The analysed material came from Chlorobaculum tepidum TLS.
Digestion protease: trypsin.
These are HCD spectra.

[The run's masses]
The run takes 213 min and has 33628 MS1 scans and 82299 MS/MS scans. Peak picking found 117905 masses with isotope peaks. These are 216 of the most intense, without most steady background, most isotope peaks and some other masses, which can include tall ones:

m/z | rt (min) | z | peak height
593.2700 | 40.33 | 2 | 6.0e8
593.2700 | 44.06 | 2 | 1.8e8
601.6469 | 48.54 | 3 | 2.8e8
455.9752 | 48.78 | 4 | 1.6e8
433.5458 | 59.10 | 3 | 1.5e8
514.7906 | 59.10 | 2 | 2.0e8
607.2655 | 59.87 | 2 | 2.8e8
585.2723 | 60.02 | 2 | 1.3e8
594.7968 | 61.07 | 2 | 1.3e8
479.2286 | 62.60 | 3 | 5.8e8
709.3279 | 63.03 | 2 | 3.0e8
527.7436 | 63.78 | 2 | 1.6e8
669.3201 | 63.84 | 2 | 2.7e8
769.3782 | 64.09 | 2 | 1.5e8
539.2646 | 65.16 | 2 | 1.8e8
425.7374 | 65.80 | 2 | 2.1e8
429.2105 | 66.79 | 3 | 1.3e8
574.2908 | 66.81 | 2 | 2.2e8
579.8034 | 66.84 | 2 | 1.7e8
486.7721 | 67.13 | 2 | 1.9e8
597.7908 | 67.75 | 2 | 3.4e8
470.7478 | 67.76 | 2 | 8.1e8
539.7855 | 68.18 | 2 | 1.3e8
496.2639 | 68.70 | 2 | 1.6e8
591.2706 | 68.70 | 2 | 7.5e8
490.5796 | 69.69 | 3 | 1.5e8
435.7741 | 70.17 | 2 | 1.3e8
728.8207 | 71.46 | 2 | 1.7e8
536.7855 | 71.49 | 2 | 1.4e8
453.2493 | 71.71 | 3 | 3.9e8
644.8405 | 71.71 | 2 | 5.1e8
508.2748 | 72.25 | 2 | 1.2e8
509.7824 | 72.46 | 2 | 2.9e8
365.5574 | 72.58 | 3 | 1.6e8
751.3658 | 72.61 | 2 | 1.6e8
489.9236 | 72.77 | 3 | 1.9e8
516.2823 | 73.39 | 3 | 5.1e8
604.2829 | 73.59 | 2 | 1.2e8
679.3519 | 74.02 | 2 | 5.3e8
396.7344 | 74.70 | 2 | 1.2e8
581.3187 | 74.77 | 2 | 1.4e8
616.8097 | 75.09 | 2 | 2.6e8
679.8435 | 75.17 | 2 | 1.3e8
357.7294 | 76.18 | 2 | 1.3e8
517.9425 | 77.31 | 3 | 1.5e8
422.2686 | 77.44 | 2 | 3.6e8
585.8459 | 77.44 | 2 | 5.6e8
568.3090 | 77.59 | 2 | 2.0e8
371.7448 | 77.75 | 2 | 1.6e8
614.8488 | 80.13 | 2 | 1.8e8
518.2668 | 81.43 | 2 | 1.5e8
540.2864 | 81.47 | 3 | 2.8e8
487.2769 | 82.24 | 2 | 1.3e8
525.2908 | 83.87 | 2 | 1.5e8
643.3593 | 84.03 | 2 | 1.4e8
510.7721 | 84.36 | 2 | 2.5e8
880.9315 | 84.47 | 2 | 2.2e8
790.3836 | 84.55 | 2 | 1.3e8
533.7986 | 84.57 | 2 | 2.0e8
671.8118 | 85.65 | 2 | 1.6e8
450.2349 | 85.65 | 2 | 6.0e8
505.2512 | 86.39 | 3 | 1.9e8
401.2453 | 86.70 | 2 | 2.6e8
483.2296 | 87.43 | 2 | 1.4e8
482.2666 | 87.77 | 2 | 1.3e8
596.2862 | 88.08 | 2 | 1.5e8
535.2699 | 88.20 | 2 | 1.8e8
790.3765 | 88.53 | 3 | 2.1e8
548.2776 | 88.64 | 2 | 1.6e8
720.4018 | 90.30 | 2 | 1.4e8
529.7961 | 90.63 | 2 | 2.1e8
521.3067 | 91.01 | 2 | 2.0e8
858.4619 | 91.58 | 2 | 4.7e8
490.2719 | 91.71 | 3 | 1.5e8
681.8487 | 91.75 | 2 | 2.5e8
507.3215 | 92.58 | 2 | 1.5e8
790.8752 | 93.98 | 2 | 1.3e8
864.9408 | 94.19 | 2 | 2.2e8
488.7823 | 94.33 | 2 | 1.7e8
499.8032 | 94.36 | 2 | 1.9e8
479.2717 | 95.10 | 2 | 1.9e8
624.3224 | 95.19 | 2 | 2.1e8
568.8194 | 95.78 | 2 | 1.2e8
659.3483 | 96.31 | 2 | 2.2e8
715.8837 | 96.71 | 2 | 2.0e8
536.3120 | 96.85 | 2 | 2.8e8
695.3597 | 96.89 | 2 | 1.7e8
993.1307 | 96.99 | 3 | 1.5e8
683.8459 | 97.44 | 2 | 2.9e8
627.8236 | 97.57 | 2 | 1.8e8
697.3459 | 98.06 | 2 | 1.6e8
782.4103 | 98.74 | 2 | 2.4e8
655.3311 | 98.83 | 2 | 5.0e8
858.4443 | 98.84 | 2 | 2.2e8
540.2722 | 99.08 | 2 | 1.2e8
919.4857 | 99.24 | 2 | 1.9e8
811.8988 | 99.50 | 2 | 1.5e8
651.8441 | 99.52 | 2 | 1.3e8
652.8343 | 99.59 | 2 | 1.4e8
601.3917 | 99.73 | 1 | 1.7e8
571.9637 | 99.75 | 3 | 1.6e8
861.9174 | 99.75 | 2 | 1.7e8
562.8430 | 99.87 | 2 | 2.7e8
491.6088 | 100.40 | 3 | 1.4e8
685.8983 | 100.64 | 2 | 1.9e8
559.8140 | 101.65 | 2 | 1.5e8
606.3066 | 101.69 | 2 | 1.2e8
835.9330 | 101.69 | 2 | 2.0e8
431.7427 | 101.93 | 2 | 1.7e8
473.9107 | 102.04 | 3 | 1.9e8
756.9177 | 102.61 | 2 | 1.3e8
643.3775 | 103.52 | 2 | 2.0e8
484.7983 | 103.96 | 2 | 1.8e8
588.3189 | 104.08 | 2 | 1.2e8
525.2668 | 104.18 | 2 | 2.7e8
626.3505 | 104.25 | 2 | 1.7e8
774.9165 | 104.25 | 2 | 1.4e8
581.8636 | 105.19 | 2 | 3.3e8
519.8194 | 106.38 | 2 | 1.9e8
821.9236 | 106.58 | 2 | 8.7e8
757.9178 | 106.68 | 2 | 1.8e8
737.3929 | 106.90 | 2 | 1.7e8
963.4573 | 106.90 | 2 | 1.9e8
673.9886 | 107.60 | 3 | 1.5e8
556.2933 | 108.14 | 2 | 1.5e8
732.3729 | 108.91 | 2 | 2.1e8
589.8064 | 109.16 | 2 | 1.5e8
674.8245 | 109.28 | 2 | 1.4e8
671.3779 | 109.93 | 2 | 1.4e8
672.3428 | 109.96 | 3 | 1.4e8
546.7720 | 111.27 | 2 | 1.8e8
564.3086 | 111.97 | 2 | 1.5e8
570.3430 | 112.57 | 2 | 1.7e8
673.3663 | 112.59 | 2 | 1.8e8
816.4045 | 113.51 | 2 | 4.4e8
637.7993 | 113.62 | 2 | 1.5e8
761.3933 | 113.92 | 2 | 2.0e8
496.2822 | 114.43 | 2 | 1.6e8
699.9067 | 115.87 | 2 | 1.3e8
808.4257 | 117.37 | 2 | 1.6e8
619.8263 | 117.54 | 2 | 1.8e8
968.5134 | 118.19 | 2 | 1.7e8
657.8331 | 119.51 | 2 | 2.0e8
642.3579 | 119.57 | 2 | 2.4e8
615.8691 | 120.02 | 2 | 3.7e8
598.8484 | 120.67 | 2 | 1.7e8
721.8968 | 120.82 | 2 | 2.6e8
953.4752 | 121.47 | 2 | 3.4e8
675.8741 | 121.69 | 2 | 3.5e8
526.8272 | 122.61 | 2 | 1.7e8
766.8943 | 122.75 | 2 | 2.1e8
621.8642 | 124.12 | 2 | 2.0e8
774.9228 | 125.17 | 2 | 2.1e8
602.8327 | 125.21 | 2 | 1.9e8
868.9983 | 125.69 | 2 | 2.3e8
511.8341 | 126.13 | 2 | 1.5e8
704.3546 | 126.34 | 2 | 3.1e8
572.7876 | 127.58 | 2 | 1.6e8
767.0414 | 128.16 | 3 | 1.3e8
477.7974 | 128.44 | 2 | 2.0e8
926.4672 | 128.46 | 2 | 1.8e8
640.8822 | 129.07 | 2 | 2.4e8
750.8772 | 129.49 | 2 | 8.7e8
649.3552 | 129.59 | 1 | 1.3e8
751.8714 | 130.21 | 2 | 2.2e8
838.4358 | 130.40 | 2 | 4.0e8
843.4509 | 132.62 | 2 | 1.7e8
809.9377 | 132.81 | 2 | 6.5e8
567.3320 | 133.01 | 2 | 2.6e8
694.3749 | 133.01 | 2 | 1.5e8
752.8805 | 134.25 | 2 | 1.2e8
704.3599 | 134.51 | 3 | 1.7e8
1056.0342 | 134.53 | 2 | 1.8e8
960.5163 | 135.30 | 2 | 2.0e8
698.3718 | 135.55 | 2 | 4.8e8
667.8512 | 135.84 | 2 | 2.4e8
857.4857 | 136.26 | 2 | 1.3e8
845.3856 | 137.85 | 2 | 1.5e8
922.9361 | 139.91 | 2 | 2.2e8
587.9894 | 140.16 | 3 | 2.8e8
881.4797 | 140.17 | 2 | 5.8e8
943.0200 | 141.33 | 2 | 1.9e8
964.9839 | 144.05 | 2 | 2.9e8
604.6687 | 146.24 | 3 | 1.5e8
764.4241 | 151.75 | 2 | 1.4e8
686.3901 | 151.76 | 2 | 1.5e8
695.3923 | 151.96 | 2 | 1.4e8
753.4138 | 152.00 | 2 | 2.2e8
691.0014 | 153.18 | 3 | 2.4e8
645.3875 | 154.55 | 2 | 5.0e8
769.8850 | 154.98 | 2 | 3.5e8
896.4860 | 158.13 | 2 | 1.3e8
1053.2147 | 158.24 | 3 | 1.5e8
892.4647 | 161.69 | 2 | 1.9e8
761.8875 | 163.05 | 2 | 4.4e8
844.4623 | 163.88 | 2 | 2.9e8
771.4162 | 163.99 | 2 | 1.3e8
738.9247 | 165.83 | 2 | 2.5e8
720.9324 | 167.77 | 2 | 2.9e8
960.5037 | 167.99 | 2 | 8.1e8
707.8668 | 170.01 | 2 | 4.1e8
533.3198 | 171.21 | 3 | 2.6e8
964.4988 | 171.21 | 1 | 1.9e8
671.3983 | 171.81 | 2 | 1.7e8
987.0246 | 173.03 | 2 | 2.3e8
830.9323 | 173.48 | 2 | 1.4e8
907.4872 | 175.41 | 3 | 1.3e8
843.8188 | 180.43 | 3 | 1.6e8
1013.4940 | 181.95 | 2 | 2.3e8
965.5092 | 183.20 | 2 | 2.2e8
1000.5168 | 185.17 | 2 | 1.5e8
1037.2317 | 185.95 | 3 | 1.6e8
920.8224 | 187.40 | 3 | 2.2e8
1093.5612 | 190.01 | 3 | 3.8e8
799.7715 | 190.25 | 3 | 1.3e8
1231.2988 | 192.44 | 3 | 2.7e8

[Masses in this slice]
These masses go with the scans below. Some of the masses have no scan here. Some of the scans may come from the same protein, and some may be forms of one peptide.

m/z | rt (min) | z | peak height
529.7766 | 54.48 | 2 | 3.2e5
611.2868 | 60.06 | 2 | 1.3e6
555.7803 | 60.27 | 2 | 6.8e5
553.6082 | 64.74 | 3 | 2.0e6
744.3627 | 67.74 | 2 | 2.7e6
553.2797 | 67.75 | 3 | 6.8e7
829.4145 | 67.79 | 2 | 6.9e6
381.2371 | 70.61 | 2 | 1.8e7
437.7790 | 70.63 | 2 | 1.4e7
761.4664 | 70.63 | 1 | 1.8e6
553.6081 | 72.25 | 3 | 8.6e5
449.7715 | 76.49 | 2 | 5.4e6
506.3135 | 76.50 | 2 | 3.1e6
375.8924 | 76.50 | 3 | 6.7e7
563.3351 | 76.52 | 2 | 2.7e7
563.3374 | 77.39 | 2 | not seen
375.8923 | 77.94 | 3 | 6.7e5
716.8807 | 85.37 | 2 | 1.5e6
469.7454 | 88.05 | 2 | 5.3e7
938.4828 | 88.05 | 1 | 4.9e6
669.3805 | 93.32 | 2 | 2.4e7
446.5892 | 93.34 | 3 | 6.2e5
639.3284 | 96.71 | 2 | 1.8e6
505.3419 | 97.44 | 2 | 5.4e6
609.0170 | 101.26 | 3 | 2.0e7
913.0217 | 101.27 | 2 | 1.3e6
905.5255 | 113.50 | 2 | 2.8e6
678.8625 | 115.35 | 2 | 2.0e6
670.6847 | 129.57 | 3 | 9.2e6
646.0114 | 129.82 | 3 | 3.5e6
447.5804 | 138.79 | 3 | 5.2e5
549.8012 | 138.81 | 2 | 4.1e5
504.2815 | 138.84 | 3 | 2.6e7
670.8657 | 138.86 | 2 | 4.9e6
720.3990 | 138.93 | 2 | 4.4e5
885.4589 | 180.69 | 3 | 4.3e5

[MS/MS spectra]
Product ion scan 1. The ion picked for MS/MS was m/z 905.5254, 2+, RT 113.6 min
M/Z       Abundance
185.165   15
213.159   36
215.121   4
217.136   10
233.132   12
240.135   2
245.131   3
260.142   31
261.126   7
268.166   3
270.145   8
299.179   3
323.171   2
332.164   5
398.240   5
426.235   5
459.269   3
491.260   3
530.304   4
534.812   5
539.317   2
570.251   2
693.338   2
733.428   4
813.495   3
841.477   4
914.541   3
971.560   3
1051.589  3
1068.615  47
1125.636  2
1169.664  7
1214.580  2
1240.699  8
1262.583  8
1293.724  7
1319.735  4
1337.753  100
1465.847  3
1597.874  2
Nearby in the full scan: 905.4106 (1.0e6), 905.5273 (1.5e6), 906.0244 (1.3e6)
First choice: VLMKPATPGTGLIAGGAVR picked at isotope +1
Reliability: 0.99
Alternatives: n/a
Protein: Small ribosomal subunit protein uS5 (rpsE, Q8KAI8)
Assigned peaks:
185.165	a2
213.159	b2
217.136	internal LM-CO
245.131	internal LM
260.142	internal MK
270.145	internal PAT
398.240	internal KPAT
426.235	internal PGTGL
459.269	y5
530.304	y6
534.812	y12 2+
539.317	internal PGTGLI
733.428	y16 2+
813.495	y9
914.541	y10
971.560	y11
1051.589	y12-NH3
1068.615	y12
1169.664	y13
1240.699	y14
1319.735	y15-H2O
1337.753	y15
1465.847	y16

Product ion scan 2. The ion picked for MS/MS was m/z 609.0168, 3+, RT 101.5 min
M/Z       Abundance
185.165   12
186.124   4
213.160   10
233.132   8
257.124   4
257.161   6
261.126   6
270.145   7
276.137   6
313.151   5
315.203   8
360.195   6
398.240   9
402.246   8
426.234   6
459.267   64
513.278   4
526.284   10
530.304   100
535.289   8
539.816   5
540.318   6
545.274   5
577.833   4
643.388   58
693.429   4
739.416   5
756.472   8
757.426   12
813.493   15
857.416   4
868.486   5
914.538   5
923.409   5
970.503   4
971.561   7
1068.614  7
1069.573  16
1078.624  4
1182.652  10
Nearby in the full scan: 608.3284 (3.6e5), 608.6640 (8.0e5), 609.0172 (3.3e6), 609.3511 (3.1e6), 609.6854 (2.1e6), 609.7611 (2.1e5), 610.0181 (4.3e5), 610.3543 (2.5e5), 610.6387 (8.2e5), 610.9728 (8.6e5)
First choice: VLM(ox)KPATPGTGLIAGGAVR
Reliability: 0.99
Alternatives: n/a
Protein: Small ribosomal subunit protein uS5 (rpsE, Q8KAI8)
Assigned peaks:
185.165	a2
213.160	b2
233.132	internal LM(ox)-CO
257.124	internal AGGA
257.161	y2-NH3
261.126	internal LM(ox)
270.145	internal PAT
276.137	internal M(ox)K
313.151	internal PGTG
360.195	b3
398.240	internal KPAT
402.246	y4
426.234	internal PGTGL
459.267	y5
513.278	y6-NH3
526.284	b11-H2O 2+
530.304	y6
535.289	b11 2+
643.388	y7
693.429	b7-CH4SO
739.416	b7-H2O
756.472	y8
757.426	b7
813.493	y9
914.538	y10
971.561	y11
1068.614	y12
1069.573	b11
1182.652	b12

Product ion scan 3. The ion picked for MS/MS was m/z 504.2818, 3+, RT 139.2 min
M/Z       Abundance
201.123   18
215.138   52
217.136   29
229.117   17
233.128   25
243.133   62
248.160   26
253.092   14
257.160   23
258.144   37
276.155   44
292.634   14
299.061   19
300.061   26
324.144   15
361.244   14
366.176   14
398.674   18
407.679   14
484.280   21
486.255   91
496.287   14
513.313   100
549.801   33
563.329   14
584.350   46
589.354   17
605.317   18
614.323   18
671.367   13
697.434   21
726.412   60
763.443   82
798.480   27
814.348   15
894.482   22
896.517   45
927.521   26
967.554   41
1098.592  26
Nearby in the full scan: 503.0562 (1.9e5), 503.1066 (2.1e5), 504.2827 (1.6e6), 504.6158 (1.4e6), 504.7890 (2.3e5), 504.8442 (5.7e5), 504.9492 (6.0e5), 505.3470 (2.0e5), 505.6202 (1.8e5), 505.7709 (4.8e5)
First choice: AVLEMAGIHDILTK
Reliability: 0.99
Alternatives: n/a
Protein: Small ribosomal subunit protein uS5 (rpsE, Q8KAI8)
Assigned peaks:
248.160	y2
361.244	y3
366.176	internal IHD
484.280	y9 2+
549.801	y10 2+
589.354	y5
605.317	y11-H2O 2+
614.323	y11 2+
726.412	y6
896.517	y8
967.554	y9
1098.592	y10

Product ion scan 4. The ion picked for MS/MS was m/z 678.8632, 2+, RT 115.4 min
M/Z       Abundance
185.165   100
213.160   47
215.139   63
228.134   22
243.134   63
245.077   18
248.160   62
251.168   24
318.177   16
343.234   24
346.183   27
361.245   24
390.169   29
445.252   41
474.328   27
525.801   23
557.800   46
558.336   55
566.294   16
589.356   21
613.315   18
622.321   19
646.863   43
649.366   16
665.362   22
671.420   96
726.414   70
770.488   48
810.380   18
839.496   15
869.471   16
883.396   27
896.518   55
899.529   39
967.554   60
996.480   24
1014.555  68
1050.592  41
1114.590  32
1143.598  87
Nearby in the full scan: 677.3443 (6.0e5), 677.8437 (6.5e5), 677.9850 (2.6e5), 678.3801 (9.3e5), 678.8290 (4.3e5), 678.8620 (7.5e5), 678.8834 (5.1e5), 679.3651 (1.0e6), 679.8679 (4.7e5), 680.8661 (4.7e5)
Compared with scan 3, the neutral mass is about 154.11 Da lighter. Shared peaks include scan 3's y2, y3, y5, y6, y8 and y9.
First choice: LEM(ox)AGIHDILTK
Reliability: 0.99
Alternatives: n/a
Protein: Small ribosomal subunit protein uS5 (rpsE, Q8KAI8)
Assigned peaks:
215.139	a2
243.134	b2
248.160	y2
343.234	y3-H2O
361.245	y3
390.169	b3
474.328	y4
525.801	y10-CH4SO 2+
557.800	y10 2+
589.356	y5
613.315	y11-H2O 2+
622.321	y11 2+
646.863	p-CH4SO 2+
726.414	y6
839.496	y7
883.396	b8
896.518	y8
967.554	y9
996.480	b9
1050.592	y10-CH4SO
1114.590	y10

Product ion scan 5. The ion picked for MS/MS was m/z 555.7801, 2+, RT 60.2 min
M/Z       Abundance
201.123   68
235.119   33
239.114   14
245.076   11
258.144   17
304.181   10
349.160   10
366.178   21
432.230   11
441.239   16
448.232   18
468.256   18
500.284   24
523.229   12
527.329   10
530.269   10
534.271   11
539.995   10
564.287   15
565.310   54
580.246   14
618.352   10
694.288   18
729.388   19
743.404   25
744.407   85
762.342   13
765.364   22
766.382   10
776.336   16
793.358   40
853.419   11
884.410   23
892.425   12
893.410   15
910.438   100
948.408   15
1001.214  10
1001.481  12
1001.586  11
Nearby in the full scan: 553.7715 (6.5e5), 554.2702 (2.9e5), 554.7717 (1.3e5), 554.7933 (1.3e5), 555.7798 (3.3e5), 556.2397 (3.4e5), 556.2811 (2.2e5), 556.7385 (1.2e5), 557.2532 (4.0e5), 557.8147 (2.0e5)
First choice: SLGSSNPHNVV
Reliability: 0.99
Alternatives: n/a
Protein: Small ribosomal subunit protein uS5 (rpsE, Q8KAI8)
Assigned peaks:
201.123	b2
258.144	b3
349.160	internal NPH
448.232	internal PHNV
468.256	y4
565.310	y5
766.382	y7
853.419	y8
892.425	y9-H2O
893.410	y9-NH3
910.438	y9

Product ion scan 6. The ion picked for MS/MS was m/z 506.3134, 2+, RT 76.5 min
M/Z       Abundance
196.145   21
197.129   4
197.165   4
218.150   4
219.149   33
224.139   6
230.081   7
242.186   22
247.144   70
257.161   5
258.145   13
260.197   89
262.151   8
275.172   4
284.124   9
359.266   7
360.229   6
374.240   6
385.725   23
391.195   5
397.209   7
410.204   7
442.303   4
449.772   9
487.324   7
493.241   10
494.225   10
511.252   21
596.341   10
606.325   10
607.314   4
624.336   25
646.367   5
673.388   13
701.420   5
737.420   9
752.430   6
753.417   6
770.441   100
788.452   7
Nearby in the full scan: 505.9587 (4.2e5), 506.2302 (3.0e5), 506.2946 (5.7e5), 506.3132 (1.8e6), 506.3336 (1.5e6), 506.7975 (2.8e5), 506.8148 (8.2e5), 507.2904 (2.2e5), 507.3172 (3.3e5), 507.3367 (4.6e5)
First choice: IKPGELNLK
Reliability: 0.99
Alternatives: n/a
Protein: Small ribosomal subunit protein uS5 (rpsE, Q8KAI8)
Assigned peaks:
242.186	b2
260.197	y2
284.124	internal PGE
374.240	y3
385.725	y7 2+
397.209	internal PGEL
449.772	y8 2+
487.324	y4
511.252	internal PGELN
624.336	internal PGELNL
673.388	y6
752.430	b7
753.417	y7-NH3
770.441	y7

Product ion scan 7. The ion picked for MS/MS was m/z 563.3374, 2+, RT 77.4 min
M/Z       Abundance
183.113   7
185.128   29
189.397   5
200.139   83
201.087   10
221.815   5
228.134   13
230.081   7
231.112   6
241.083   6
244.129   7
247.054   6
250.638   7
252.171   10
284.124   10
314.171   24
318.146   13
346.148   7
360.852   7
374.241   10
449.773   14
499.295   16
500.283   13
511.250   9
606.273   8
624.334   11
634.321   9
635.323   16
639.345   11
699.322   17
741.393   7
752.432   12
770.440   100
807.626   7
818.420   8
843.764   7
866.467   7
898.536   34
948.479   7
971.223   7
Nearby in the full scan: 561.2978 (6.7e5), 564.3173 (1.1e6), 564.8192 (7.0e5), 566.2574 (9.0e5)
Compared with scan 6, this peptide measures about 114.05 Da heavier. The peaks in common include that scan's y3, y7 and y8 2+. Shifted by that mass: scan 6's b7 to 866.467 (b8 here).
First choice: NIKPGELNLK
Reliability: 0.98
Alternatives: n/a
Protein: Small ribosomal subunit protein uS5 (rpsE, Q8KAI8)
Assigned peaks:
200.139	a2
228.134	b2
284.124	internal PGE
374.241	y3
449.773	y8 2+
511.250	internal PGELN
624.334	internal PGELNL
639.345	b6
752.432	b7
770.440	y7
866.467	b8
898.536	y8

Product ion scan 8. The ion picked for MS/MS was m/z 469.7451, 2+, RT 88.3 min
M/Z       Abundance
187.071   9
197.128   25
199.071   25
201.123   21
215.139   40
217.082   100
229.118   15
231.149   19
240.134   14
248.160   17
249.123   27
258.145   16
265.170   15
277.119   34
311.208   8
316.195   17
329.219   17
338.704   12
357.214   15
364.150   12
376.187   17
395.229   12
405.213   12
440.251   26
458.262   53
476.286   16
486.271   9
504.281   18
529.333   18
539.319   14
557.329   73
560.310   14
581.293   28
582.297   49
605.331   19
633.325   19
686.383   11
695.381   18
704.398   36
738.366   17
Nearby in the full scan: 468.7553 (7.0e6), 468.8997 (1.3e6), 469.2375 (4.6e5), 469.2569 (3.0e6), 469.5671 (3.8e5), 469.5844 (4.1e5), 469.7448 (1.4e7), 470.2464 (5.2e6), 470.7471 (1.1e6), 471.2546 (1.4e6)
First choice: SLKEVFES
Reliability: 0.99
Alternatives: n/a
Protein: Small ribosomal subunit protein uS5 (rpsE, Q8KAI8)
Assigned peaks:
201.123	b2
217.082	y2-H2O
229.118	internal EV
240.134	internal KE-H2O
249.123	internal FE-CO
258.145	internal KE
277.119	internal FE
311.208	b3-H2O
329.219	b3
357.214	internal KEV
364.150	y3-H2O
376.187	internal EVF
440.251	b4-H2O
458.262	b4
504.281	internal KEVF
529.333	a5
539.319	b5-H2O
557.329	b5
686.383	b6-H2O
704.398	b6
738.366	y6

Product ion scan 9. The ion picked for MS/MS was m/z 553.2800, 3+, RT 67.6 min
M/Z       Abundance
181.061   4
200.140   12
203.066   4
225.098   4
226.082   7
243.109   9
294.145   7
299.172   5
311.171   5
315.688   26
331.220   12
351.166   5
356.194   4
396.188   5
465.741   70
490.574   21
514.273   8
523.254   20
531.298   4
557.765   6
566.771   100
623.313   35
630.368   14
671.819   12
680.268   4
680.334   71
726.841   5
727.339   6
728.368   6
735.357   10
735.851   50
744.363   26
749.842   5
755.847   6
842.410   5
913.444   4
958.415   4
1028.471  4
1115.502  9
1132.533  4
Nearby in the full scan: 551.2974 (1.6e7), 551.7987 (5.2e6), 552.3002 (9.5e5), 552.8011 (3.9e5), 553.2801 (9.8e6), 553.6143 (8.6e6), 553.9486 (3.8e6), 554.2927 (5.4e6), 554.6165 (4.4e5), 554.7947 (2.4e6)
First choice: GLQNISDANDVAERR
Reliability: 0.99
Alternatives: n/a
Protein: Small ribosomal subunit protein uS5 (rpsE, Q8KAI8)
Assigned peaks:
203.066	internal SD
243.109	internal QN
299.172	b3
315.688	y5 2+
331.220	y2
356.194	internal LQN
396.188	b4-NH3
465.741	y8 2+
514.273	y4-NH3
523.254	y9 2+
531.298	y4
557.765	y10-H2O 2+
566.771	y10 2+
623.313	y11 2+
630.368	y5
671.819	y12-NH3 2+
680.334	y12 2+
735.357	y13-H2O 2+
735.851	y13-NH3 2+
744.363	y13 2+
842.410	y7-NH3
913.444	b9
1028.471	b10
1115.502	y10-NH3
1132.533	y10

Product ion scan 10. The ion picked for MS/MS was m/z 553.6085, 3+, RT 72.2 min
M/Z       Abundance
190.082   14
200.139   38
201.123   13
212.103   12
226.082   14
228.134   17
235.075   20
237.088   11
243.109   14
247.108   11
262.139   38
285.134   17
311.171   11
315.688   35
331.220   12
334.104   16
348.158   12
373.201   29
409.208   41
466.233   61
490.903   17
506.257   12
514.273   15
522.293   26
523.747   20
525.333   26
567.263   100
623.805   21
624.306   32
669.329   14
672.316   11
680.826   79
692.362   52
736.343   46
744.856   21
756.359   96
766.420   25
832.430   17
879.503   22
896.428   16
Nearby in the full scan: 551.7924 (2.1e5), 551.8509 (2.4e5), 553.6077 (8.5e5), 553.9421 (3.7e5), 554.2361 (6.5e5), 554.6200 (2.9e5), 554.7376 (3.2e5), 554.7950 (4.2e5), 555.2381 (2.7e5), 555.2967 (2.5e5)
Against scan 9, this peptide measures about 0.99 Da heavier. The peaks in common include that scan's y2 and y5 2+. Shifted by that mass, divided by the ion's charge: scan 9's y8 2+ to 466.233, y9 2+ to 523.747, y10 2+ to 567.263, y11 2+ to 623.805, y12 2+ to 680.826.
First choice: GLQNISDAN(deam)DVAERR
Reliability: 0.98
Alternatives: n/a
Protein: Small ribosomal subunit protein uS5 (rpsE, Q8KAI8)
Assigned peaks:
200.139	internal NI-CO
201.123	internal IS
228.134	internal NI
243.109	internal QN
315.688	y5 2+
331.220	y2
373.201	y6 2+
466.233	y8 2+
514.273	y4-NH3
523.747	y9 2+
567.263	y10 2+
623.805	y11 2+
624.306	y11 2+ M+1
672.316	y12-NH3 2+
680.826	y12 2+
736.343	y13-NH3 2+
744.856	y13 2+

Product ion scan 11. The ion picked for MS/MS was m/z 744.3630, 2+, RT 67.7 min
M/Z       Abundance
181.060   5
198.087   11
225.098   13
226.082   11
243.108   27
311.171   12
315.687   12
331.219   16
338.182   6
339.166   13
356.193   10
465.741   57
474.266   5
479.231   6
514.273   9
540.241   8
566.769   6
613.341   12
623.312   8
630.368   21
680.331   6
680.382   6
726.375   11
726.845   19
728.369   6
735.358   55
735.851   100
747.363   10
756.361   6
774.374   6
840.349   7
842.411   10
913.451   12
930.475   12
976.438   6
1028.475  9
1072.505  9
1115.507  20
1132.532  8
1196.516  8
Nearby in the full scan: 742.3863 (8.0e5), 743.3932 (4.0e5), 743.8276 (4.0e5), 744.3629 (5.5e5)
Compared with scan 9, this peptide measures about 170.11 Da lighter. The two peak together, so the shorter may have broken off the longer in the ion source. Recurring here: scan 9's y2, y5, y8 2+, y10, y10 2+, y11 2+ and y12 2+.
First choice: QNISDANDVAERR
Reliability: 0.99
Alternatives: n/a
Protein: Small ribosomal subunit protein uS5 (rpsE, Q8KAI8)
Assigned peaks:
225.098	b2-H2O
226.082	b2-NH3
243.108	b2
331.219	y2
338.182	b3-H2O
339.166	b3-NH3
356.193	b3
465.741	y8 2+
514.273	y4-NH3
540.241	b5-H2O
566.769	y10 2+
613.341	y5-NH3
623.312	y11 2+
630.368	y5
680.331	y12 2+
728.369	y6-NH3
735.358	p-H2O 2+
735.851	p-NH3 2+
840.349	b8-H2O
842.411	y7-NH3
913.451	y8-NH3
930.475	y8
1115.507	y10-NH3
1132.532	y10

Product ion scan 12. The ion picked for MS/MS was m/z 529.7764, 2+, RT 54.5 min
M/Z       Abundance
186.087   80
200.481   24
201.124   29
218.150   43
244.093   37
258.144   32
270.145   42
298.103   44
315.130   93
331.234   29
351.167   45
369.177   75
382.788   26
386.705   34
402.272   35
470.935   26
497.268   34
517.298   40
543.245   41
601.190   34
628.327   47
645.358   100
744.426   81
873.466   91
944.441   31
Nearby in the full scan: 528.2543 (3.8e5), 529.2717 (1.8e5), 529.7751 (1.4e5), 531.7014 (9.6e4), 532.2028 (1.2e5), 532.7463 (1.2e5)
First choice: ANEVQDAIAK
Reliability: 0.99
Alternatives: n/a
Protein: Small ribosomal subunit protein uS5 (rpsE, Q8KAI8)
Assigned peaks:
186.087	b2
201.124	y2-NH3
218.150	y2
244.093	internal NE
298.103	b3-NH3
315.130	b3
331.234	y3
402.272	y4
517.298	y5
628.327	y6-NH3
645.358	y6
744.426	y7
873.466	y8

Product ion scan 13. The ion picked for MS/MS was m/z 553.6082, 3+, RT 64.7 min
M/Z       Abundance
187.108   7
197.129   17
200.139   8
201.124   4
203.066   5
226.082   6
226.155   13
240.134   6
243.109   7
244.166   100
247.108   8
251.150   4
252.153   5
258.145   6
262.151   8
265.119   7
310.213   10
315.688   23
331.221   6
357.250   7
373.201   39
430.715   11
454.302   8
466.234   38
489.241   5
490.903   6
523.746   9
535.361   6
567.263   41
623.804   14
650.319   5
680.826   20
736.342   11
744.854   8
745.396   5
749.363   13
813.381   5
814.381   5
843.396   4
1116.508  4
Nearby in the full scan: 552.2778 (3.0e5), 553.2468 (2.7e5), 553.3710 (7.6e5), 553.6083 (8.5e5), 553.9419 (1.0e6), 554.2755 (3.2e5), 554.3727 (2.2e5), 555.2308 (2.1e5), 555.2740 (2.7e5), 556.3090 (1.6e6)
The same precursor as scan 10, but 8 min earlier. Recurring here: scan 10's y5 2+, y6 2+, y8 2+, y9 2+, y10 2+, y11 2+, y12 2+ and y13 2+.
First choice: GLQNISDAN(deam)DVAERR
Reliability: 0.99
Alternatives: n/a
Protein: Small ribosomal subunit protein uS5 (rpsE, Q8KAI8)
Assigned peaks:
201.124	internal IS
203.066	internal SD
243.109	internal QN
315.688	y5 2+
331.221	y2
373.201	y6 2+
430.715	y7 2+
466.234	y8 2+
523.746	y9 2+
567.263	y10 2+
623.804	y11 2+
680.826	y12 2+
736.342	y13-NH3 2+
744.854	y13 2+
745.396	y6
843.396	y7-NH3

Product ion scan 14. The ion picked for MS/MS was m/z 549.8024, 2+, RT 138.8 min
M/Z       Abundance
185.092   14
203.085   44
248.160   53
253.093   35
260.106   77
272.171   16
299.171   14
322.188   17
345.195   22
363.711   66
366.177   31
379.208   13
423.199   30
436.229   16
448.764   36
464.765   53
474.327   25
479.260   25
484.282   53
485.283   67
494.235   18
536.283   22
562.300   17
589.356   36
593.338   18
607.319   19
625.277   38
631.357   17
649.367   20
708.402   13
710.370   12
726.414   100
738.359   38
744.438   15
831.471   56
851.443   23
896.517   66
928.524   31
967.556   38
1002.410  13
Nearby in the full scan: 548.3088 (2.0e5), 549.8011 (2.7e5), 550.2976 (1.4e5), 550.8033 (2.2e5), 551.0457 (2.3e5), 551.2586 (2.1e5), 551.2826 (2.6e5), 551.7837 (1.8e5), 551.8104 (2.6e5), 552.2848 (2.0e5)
Relative to scan 3, the neutral mass is about 412.23 Da lighter. The two peak together, so the shorter may have broken off the longer in the ion source. Recurring here: that scan's y2, y5, y6, y8, y9 and y9 2+.
First choice: MAGIHDILTK
Reliability: 0.99
Alternatives: n/a
Protein: Small ribosomal subunit protein uS5 (rpsE, Q8KAI8)
Assigned peaks:
203.085	b2
248.160	y2
253.093	internal HD
260.106	b3
363.711	y6 2+
366.177	internal IHD
379.208	internal AGIH
423.199	internal GIHD
448.764	y8 2+
474.327	y4
479.260	internal IHDI
484.282	y9 2+
589.356	y5
625.277	b6
708.402	y6-H2O
726.414	y6
738.359	b7
851.443	b8
896.517	y8
967.556	y9

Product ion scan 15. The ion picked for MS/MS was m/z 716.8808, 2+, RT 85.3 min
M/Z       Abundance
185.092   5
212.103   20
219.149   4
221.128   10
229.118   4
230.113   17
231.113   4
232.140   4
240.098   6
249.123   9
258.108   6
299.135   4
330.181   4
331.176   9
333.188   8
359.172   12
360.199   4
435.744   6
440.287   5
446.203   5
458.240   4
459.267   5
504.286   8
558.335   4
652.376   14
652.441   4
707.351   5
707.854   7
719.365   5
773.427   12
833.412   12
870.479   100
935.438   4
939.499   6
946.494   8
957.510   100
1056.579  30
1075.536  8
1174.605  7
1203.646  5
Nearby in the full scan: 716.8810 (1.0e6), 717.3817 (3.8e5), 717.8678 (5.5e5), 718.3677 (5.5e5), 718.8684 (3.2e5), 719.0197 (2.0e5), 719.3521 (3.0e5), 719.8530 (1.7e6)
First choice: GATFVSPGGTVVQGR
Reliability: 0.99
Alternatives: n/a
Protein: Geranylgeranyl hydrogenase BchP, putative (CT1232, Q8KD24)
Assigned peaks:
185.092	internal SP
212.103	b3-H2O
221.128	internal TF-CO
230.113	b3
231.113	internal TF-H2O
232.140	y2
249.123	internal TF
299.135	internal SPGG
359.172	b4-H2O
360.199	y3
435.744	y9 2+
458.240	b5-H2O
459.267	y4
558.335	y5
773.427	y8
870.479	y9
939.499	y10-H2O
957.510	y10
1056.579	y11
1203.646	y12

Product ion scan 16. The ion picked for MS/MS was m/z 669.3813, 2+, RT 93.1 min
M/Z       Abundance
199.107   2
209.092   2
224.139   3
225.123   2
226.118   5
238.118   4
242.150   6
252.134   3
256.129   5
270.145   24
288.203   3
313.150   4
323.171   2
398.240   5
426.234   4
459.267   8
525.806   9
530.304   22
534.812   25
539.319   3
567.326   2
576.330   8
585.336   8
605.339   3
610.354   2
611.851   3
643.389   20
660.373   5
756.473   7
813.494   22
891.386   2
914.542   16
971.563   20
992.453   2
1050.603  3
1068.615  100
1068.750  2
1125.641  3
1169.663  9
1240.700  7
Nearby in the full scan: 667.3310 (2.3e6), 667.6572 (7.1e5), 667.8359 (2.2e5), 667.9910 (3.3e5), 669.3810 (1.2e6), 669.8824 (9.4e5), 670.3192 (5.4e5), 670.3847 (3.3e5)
Against scan 2, the neutral mass is about 487.28 Da lighter. The peaks in common include scan 2's y5, y6, y7, y8, y9, y10, y11 and y12. Moved by the same mass: that scan's b7 to 270.145 (b3 here).
First choice: PATPGTGLIAGGAVR
Reliability: 0.99
Alternatives: n/a
Protein: Small ribosomal subunit protein uS5 (rpsE, Q8KAI8)
Assigned peaks:
199.107	internal TP
238.118	internal TPG-H2O
242.150	a3
252.134	b3-H2O
256.129	internal TPG
270.145	b3
313.150	internal PGTG
426.234	internal PGTGL
459.267	y5
525.806	y12-H2O 2+
530.304	y6
534.812	y12 2+
539.319	internal PGTGLI
576.330	y13-H2O 2+
585.336	y13 2+
611.851	y14-H2O 2+
643.389	y7
660.373	p-H2O 2+
756.473	y8
813.494	y9
914.542	y10
971.563	y11
1050.603	y12-H2O
1068.615	y12
1169.663	y13
1240.700	y14

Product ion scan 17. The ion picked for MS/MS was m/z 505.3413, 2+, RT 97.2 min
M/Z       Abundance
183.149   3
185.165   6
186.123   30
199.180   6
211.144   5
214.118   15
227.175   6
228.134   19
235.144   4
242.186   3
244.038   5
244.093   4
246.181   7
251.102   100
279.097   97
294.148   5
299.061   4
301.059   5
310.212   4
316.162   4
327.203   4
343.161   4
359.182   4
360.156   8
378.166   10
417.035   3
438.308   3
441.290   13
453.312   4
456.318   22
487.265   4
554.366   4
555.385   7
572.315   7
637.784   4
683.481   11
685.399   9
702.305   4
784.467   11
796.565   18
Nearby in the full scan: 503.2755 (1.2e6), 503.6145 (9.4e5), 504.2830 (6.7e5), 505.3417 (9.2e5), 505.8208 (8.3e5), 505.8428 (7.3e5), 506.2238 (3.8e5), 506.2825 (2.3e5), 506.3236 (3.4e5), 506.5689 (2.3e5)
First choice: NVIKVPIVK
Reliability: 0.99
Alternatives: n/a
Protein: Small ribosomal subunit protein uS5 (rpsE, Q8KAI8)
Assigned peaks:
186.123	a2
214.118	b2
246.181	y2
310.212	internal VPI
327.203	b3
438.308	y4-H2O
456.318	y4
554.366	b5
555.385	y5
683.481	y6
796.565	y7

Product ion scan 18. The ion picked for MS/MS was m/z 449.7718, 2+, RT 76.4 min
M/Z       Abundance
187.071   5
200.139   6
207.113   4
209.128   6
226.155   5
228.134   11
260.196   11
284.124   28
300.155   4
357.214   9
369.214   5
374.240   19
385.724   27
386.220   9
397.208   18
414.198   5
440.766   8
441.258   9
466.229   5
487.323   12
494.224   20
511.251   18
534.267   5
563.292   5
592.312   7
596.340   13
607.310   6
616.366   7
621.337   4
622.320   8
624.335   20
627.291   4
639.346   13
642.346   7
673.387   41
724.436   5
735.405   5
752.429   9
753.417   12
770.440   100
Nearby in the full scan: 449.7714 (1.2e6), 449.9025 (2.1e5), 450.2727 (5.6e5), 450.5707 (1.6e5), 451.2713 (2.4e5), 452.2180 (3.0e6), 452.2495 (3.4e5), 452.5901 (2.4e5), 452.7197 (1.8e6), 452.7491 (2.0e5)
Compared with scan 6, the neutral mass is about 113.08 Da lighter. The two peak together, so the shorter may have broken off the longer in the ion source. The peaks in common include that scan's y2, y3, y4, y6, y7 and y7 2+. Moved by the same mass: scan 6's b7 to 639.346 (b6 here).
First choice: KPGELNLK
Reliability: 0.99
Alternatives: n/a
Protein: Small ribosomal subunit protein uS5 (rpsE, Q8KAI8)
Assigned peaks:
187.071	internal GE
200.139	internal LN-CO
209.128	b2-NH3
226.155	b2
228.134	internal LN
260.196	y2
284.124	internal PGE
300.155	internal GEL
357.214	y3-NH3
374.240	y3
385.724	y7 2+
397.208	internal PGEL
414.198	internal GELN
440.766	p-H2O 2+
441.258	p-NH3 2+
487.323	y4
511.251	internal PGELN
616.366	y5
621.337	b6-H2O
622.320	b6-NH3
624.335	internal PGELNL
639.346	b6
673.387	y6
724.436	a7
735.405	b7-NH3
752.429	b7
753.417	y7-NH3
770.440	y7

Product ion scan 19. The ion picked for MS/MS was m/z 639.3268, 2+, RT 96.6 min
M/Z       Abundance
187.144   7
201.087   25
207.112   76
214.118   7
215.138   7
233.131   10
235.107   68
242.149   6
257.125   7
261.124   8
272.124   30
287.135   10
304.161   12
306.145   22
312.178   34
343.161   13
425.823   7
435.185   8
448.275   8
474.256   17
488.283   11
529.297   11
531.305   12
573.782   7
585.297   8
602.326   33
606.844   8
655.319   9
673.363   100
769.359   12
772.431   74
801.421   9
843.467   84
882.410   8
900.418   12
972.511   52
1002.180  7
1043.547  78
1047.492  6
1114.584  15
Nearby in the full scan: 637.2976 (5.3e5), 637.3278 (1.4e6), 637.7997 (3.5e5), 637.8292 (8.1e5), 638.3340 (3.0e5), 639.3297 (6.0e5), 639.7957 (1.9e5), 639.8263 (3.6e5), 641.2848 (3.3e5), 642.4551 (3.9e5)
First choice: YAAEAVANALER
Reliability: 0.99
Alternatives: n/a
Protein: Geranylgeranyl hydrogenase BchP, putative (CT1232, Q8KD24)
Assigned peaks:
201.087	internal AE
207.112	a2
235.107	b2
242.149	internal AVA
257.125	internal ANA
272.124	internal AAE
287.135	y2-NH3
304.161	y2
306.145	b3
343.161	internal AAEA
435.185	b4
488.283	y4
585.297	y5-NH3
602.326	y5
673.363	y6
772.431	y7
843.467	y8
972.511	y9
1043.547	y10
1114.584	y11
Probably mixed in: YLEAHGGTAFVNLDDHR (3+), giving y2 312.178, y5 655.319, y6 769.359, b9 900.418, b10 1047.492

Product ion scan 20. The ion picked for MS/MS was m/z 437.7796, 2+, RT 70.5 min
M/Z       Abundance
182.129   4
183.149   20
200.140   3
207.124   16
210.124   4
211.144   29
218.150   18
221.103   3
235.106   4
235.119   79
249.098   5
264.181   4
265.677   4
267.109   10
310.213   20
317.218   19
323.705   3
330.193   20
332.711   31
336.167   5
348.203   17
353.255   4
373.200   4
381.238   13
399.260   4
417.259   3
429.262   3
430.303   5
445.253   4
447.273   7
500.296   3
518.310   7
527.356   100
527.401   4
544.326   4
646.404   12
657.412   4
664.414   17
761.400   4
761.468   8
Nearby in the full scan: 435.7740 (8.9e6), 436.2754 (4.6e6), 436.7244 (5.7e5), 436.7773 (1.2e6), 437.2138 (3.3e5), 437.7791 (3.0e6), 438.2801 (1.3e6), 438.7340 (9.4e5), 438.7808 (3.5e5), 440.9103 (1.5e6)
First choice: IPHPIVAK
Reliability: 0.99
Alternatives: n/a
Protein: Small ribosomal subunit protein uS5 (rpsE, Q8KAI8)
Assigned peaks:
183.149	a2
200.140	y2-H2O
207.124	internal PH-CO
211.144	b2
218.150	y2
235.119	internal PH
264.181	y5 2+
310.213	internal PIV
317.218	y3
330.193	b3-H2O
332.711	y6 2+
348.203	b3
381.238	y7 2+
417.259	a4
429.262	p-NH3 2+
430.303	y4
445.253	b4
447.273	internal HPIV
527.356	y5
544.326	internal PHPIV
657.412	b6
664.414	y6
761.468	y7

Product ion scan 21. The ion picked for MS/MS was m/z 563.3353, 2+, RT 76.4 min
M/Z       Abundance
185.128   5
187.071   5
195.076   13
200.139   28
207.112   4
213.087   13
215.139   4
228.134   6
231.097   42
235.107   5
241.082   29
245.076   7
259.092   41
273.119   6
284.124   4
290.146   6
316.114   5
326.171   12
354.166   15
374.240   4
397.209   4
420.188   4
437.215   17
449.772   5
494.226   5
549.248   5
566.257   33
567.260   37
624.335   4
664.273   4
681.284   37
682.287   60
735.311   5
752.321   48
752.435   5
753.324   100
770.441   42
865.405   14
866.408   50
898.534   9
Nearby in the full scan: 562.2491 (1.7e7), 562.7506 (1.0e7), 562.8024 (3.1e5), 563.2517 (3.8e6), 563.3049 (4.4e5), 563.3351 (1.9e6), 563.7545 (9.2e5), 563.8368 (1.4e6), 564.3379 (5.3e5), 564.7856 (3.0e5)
The same precursor as scan 7. Shared peaks include that scan's b2, b7, y3, y7, y8 and y8 2+.
First choice: NIKPGELNLK
Reliability: 0.90
Alternatives: n/a
Protein: Small ribosomal subunit protein uS5 (rpsE, Q8KAI8)
Assigned peaks:
200.139	a2
228.134	b2
374.240	y3
449.772	y8 2+
752.435	b7
770.441	y7
898.534	y8
Probably mixed in: EEIADEFDR (2+), giving b2 259.092, y2 290.146, y3 437.215, y4 566.257, y5 681.284, y6 752.321, y7 865.405

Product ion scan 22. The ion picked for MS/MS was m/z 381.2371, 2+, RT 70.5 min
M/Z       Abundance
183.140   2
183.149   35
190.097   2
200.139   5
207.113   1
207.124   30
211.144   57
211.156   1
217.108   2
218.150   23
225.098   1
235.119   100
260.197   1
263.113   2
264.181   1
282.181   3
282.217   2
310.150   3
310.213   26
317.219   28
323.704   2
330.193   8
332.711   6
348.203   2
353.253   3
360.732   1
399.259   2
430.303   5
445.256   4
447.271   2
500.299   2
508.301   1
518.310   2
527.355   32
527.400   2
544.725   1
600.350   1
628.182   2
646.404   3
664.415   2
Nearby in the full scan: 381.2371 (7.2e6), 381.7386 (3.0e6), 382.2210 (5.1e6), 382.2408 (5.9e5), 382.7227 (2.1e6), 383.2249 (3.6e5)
Compared with scan 20, this peptide measures about 113.09 Da lighter. The two peak together, so the shorter may have broken off the longer in the ion source. The peaks in common include scan 20's y2, y3, y4, y5, y5 2+, y6 and y6 2+. Moved by the same mass: scan 20's b3 to 235.119 (b2 here).
First choice: PHPIVAK
Reliability: 0.98
Alternatives: n/a
Protein: Small ribosomal subunit protein uS5 (rpsE, Q8KAI8)
Assigned peaks:
183.149	internal PI-CO
200.139	y2-H2O
207.124	a2
211.144	internal PI
217.108	b2-H2O
218.150	y2
235.119	b2
264.181	y5 2+
310.213	internal PIV
317.219	y3
332.711	y6 2+
348.203	internal HPI
430.303	y4
445.256	b4
447.271	internal HPIV
527.355	y5
664.415	y6

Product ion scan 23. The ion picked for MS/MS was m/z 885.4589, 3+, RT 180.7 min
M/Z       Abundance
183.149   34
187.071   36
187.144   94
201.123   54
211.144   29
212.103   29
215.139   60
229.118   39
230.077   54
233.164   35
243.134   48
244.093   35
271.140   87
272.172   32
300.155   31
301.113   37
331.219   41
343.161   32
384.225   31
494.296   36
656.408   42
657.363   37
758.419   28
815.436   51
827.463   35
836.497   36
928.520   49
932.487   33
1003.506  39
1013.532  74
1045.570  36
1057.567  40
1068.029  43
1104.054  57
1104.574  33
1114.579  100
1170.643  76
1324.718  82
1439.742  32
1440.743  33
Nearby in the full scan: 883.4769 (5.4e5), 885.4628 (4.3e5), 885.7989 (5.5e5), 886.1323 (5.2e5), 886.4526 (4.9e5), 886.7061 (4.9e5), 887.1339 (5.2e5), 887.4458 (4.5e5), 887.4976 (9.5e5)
First choice: GNVLLAGDAGSFIDPLTGEGIYYALK
Reliability: 0.90
Alternatives: n/a
Protein: Geranylgeranyl hydrogenase BchP, putative (CT1232, Q8KD24)
Assigned peaks:
244.093	internal AGD
271.140	b3
300.155	internal EGI
301.113	internal GDAG
384.225	b4
494.296	y4
657.363	y5
827.463	y7
1013.532	y9
1114.579	y10
1324.718	y12
1439.742	y13
1440.743	y13 M+1

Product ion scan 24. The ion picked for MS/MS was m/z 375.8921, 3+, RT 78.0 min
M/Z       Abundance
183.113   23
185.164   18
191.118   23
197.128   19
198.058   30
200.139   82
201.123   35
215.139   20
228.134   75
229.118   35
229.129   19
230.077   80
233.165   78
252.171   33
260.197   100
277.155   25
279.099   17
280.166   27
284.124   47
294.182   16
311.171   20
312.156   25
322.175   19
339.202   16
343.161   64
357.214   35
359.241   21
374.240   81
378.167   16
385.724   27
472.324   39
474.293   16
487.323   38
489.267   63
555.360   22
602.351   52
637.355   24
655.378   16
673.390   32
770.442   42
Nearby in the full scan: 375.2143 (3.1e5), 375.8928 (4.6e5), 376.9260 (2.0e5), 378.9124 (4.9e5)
The same neutral mass as scan 21, at another charge, but 2 min later. The peaks in common include scan 21's b2, y3 and y7.
First choice: NIKPGELNLK
Reliability: 0.99
Alternatives: n/a
Protein: Small ribosomal subunit protein uS5 (rpsE, Q8KAI8)
Assigned peaks:
200.139	a2
228.134	b2
260.197	y2
284.124	internal PGE
311.171	b6-H2O 2+
339.202	b3-NH3
357.214	y3-NH3
374.240	y3
385.724	y7 2+
487.323	y4
655.378	y6-H2O
673.390	y6
770.442	y7

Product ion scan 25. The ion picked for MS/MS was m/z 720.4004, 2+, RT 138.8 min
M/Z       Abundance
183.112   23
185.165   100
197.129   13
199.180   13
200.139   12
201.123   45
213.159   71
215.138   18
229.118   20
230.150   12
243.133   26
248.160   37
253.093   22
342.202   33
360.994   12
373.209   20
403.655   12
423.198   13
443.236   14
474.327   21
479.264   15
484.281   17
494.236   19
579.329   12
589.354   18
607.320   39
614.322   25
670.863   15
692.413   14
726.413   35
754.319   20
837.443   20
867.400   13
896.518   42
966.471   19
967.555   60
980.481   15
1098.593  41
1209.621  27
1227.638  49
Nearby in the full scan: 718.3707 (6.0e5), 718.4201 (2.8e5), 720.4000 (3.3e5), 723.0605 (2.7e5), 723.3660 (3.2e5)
Against scan 3, the neutral mass is about 71.04 Da lighter. The peaks in common include scan 3's y2, y5, y6, y8, y9, y9 2+, y10 and y11 2+.
First choice: VLEMAGIHDILTK
Reliability: 0.99
Alternatives: n/a
Protein: Small ribosomal subunit protein uS5 (rpsE, Q8KAI8)
Assigned peaks:
185.165	a2
197.129	internal LT-H2O
201.123	internal DI-CO
213.159	b2
215.138	internal LT
229.118	internal DI
230.150	y2-H2O
243.133	internal LE
248.160	y2
253.093	internal HD
342.202	b3
423.198	internal GIHD
474.327	y4
479.264	internal IHDI
484.281	y9 2+
589.354	y5
614.322	y11 2+
670.863	y12 2+
726.413	y6
896.518	y8
966.471	b9
967.555	y9
1098.593	y10
1209.621	y11-H2O
1227.638	y11

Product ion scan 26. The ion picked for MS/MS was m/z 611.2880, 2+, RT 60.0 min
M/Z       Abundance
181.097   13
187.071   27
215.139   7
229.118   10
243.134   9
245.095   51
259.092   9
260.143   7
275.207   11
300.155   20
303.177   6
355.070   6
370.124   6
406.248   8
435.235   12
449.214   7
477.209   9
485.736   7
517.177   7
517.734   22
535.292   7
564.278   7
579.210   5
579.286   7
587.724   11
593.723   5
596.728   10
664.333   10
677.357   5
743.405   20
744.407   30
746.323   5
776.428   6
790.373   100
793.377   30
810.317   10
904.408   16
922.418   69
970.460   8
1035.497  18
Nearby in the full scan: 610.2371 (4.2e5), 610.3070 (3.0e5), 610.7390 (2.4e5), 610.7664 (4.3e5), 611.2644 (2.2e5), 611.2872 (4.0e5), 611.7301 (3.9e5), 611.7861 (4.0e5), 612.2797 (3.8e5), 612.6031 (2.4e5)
First choice: unassigned

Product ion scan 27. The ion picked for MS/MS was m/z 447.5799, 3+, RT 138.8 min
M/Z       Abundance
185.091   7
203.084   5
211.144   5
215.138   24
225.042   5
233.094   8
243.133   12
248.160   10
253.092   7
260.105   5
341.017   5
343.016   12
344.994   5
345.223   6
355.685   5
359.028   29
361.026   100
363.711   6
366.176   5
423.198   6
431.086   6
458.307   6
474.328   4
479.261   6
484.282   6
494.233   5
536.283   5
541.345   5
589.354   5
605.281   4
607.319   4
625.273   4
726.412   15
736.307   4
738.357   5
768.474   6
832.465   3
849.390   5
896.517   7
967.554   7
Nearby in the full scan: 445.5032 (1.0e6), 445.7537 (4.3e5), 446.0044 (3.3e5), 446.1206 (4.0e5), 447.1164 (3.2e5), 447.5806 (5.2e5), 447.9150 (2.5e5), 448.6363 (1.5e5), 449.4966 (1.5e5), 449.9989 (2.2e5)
Against scan 4, this peptide measures about 15.99 Da lighter. Shared peaks include scan 4's b2, y2, y4, y5, y6, y8 and y9.
First choice: LEMAGIHDILTK
Reliability: 0.99
Alternatives: n/a
Protein: Small ribosomal subunit protein uS5 (rpsE, Q8KAI8)
Assigned peaks:
215.138	a2
243.133	b2
248.160	y2
260.105	internal MAG
363.711	y6 2+
366.176	internal IHD
423.198	internal GIHD
474.328	y4
479.261	internal IHDI
484.282	y9 2+
589.354	y5
726.412	y6
849.390	b8-H2O
896.517	y8
967.554	y9

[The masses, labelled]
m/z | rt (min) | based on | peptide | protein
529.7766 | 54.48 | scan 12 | ANEVQDAIAK | rpsE
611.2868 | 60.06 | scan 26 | no label | -
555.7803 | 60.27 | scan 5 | SLGSSNPHNVV | rpsE
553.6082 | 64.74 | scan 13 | GLQNISDAN(deam)DVAERR | rpsE
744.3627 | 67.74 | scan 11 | QNISDANDVAERR | rpsE
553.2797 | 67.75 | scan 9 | GLQNISDANDVAERR | rpsE
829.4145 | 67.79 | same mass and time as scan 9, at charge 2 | GLQNISDANDVAERR | rpsE
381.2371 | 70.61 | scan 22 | PHPIVAK | rpsE
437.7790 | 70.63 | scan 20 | IPHPIVAK | rpsE
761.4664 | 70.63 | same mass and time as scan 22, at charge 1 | PHPIVAK | rpsE
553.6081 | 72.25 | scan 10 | GLQNISDAN(deam)DVAERR | rpsE
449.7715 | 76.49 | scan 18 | KPGELNLK | rpsE
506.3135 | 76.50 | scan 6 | IKPGELNLK | rpsE
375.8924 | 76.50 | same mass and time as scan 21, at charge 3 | NIKPGELNLK | rpsE
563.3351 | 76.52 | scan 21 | NIKPGELNLK | rpsE
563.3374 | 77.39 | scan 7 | NIKPGELNLK | rpsE
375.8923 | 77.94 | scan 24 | NIKPGELNLK | rpsE
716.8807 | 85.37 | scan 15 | GATFVSPGGTVVQGR | Geranylgeranyl hydrogenase BchP, putative (Q8KD24)
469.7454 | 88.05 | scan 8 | SLKEVFES | rpsE
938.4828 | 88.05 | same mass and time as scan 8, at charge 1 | SLKEVFES | rpsE
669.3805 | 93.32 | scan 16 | PATPGTGLIAGGAVR | rpsE
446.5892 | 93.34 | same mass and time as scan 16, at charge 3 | PATPGTGLIAGGAVR | rpsE
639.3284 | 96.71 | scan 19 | YAAEAVANALER | Geranylgeranyl hydrogenase BchP, putative (Q8KD24)
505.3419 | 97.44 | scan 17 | NVIKVPIVK | rpsE
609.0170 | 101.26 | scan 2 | VLM(ox)KPATPGTGLIAGGAVR | rpsE
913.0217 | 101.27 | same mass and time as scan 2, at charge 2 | VLM(ox)KPATPGTGLIAGGAVR | rpsE
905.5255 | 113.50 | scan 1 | VLMKPATPGTGLIAGGAVR picked at isotope +1 | rpsE
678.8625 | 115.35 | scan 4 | LEM(ox)AGIHDILTK | rpsE
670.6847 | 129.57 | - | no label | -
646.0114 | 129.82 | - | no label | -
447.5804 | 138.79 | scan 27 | LEMAGIHDILTK | rpsE
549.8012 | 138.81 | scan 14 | MAGIHDILTK | rpsE
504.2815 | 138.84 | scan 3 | AVLEMAGIHDILTK | rpsE
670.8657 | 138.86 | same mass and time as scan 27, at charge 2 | LEMAGIHDILTK | rpsE
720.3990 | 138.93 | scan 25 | VLEMAGIHDILTK | rpsE
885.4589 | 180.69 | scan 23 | GNVLLAGDAGSFIDPLTGEGIYYALK | Geranylgeranyl hydrogenase BchP, putative (Q8KD24)

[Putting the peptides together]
- Scans 1, 2, 3, 4, 5, 6, 7, 8, 9, 10, 11, 12, 13, 14, 16, 17, 18, 20, 21, 22, 24, 25 and 27: 17 peptides of Small ribosomal subunit protein uS5 (rpsE, Q8KAI8). These scans cover residues 8-17, 58-67, 75-83, 86-93, 99-142, 148-162 and 165-172 of its 172 residues.
- Scans 15, 19 and 23: 3 peptides of Geranylgeranyl hydrogenase BchP, putative (CT1232, Q8KD24). These scans cover residues 76-90, 282-307 and 311-322 of its 399 residues.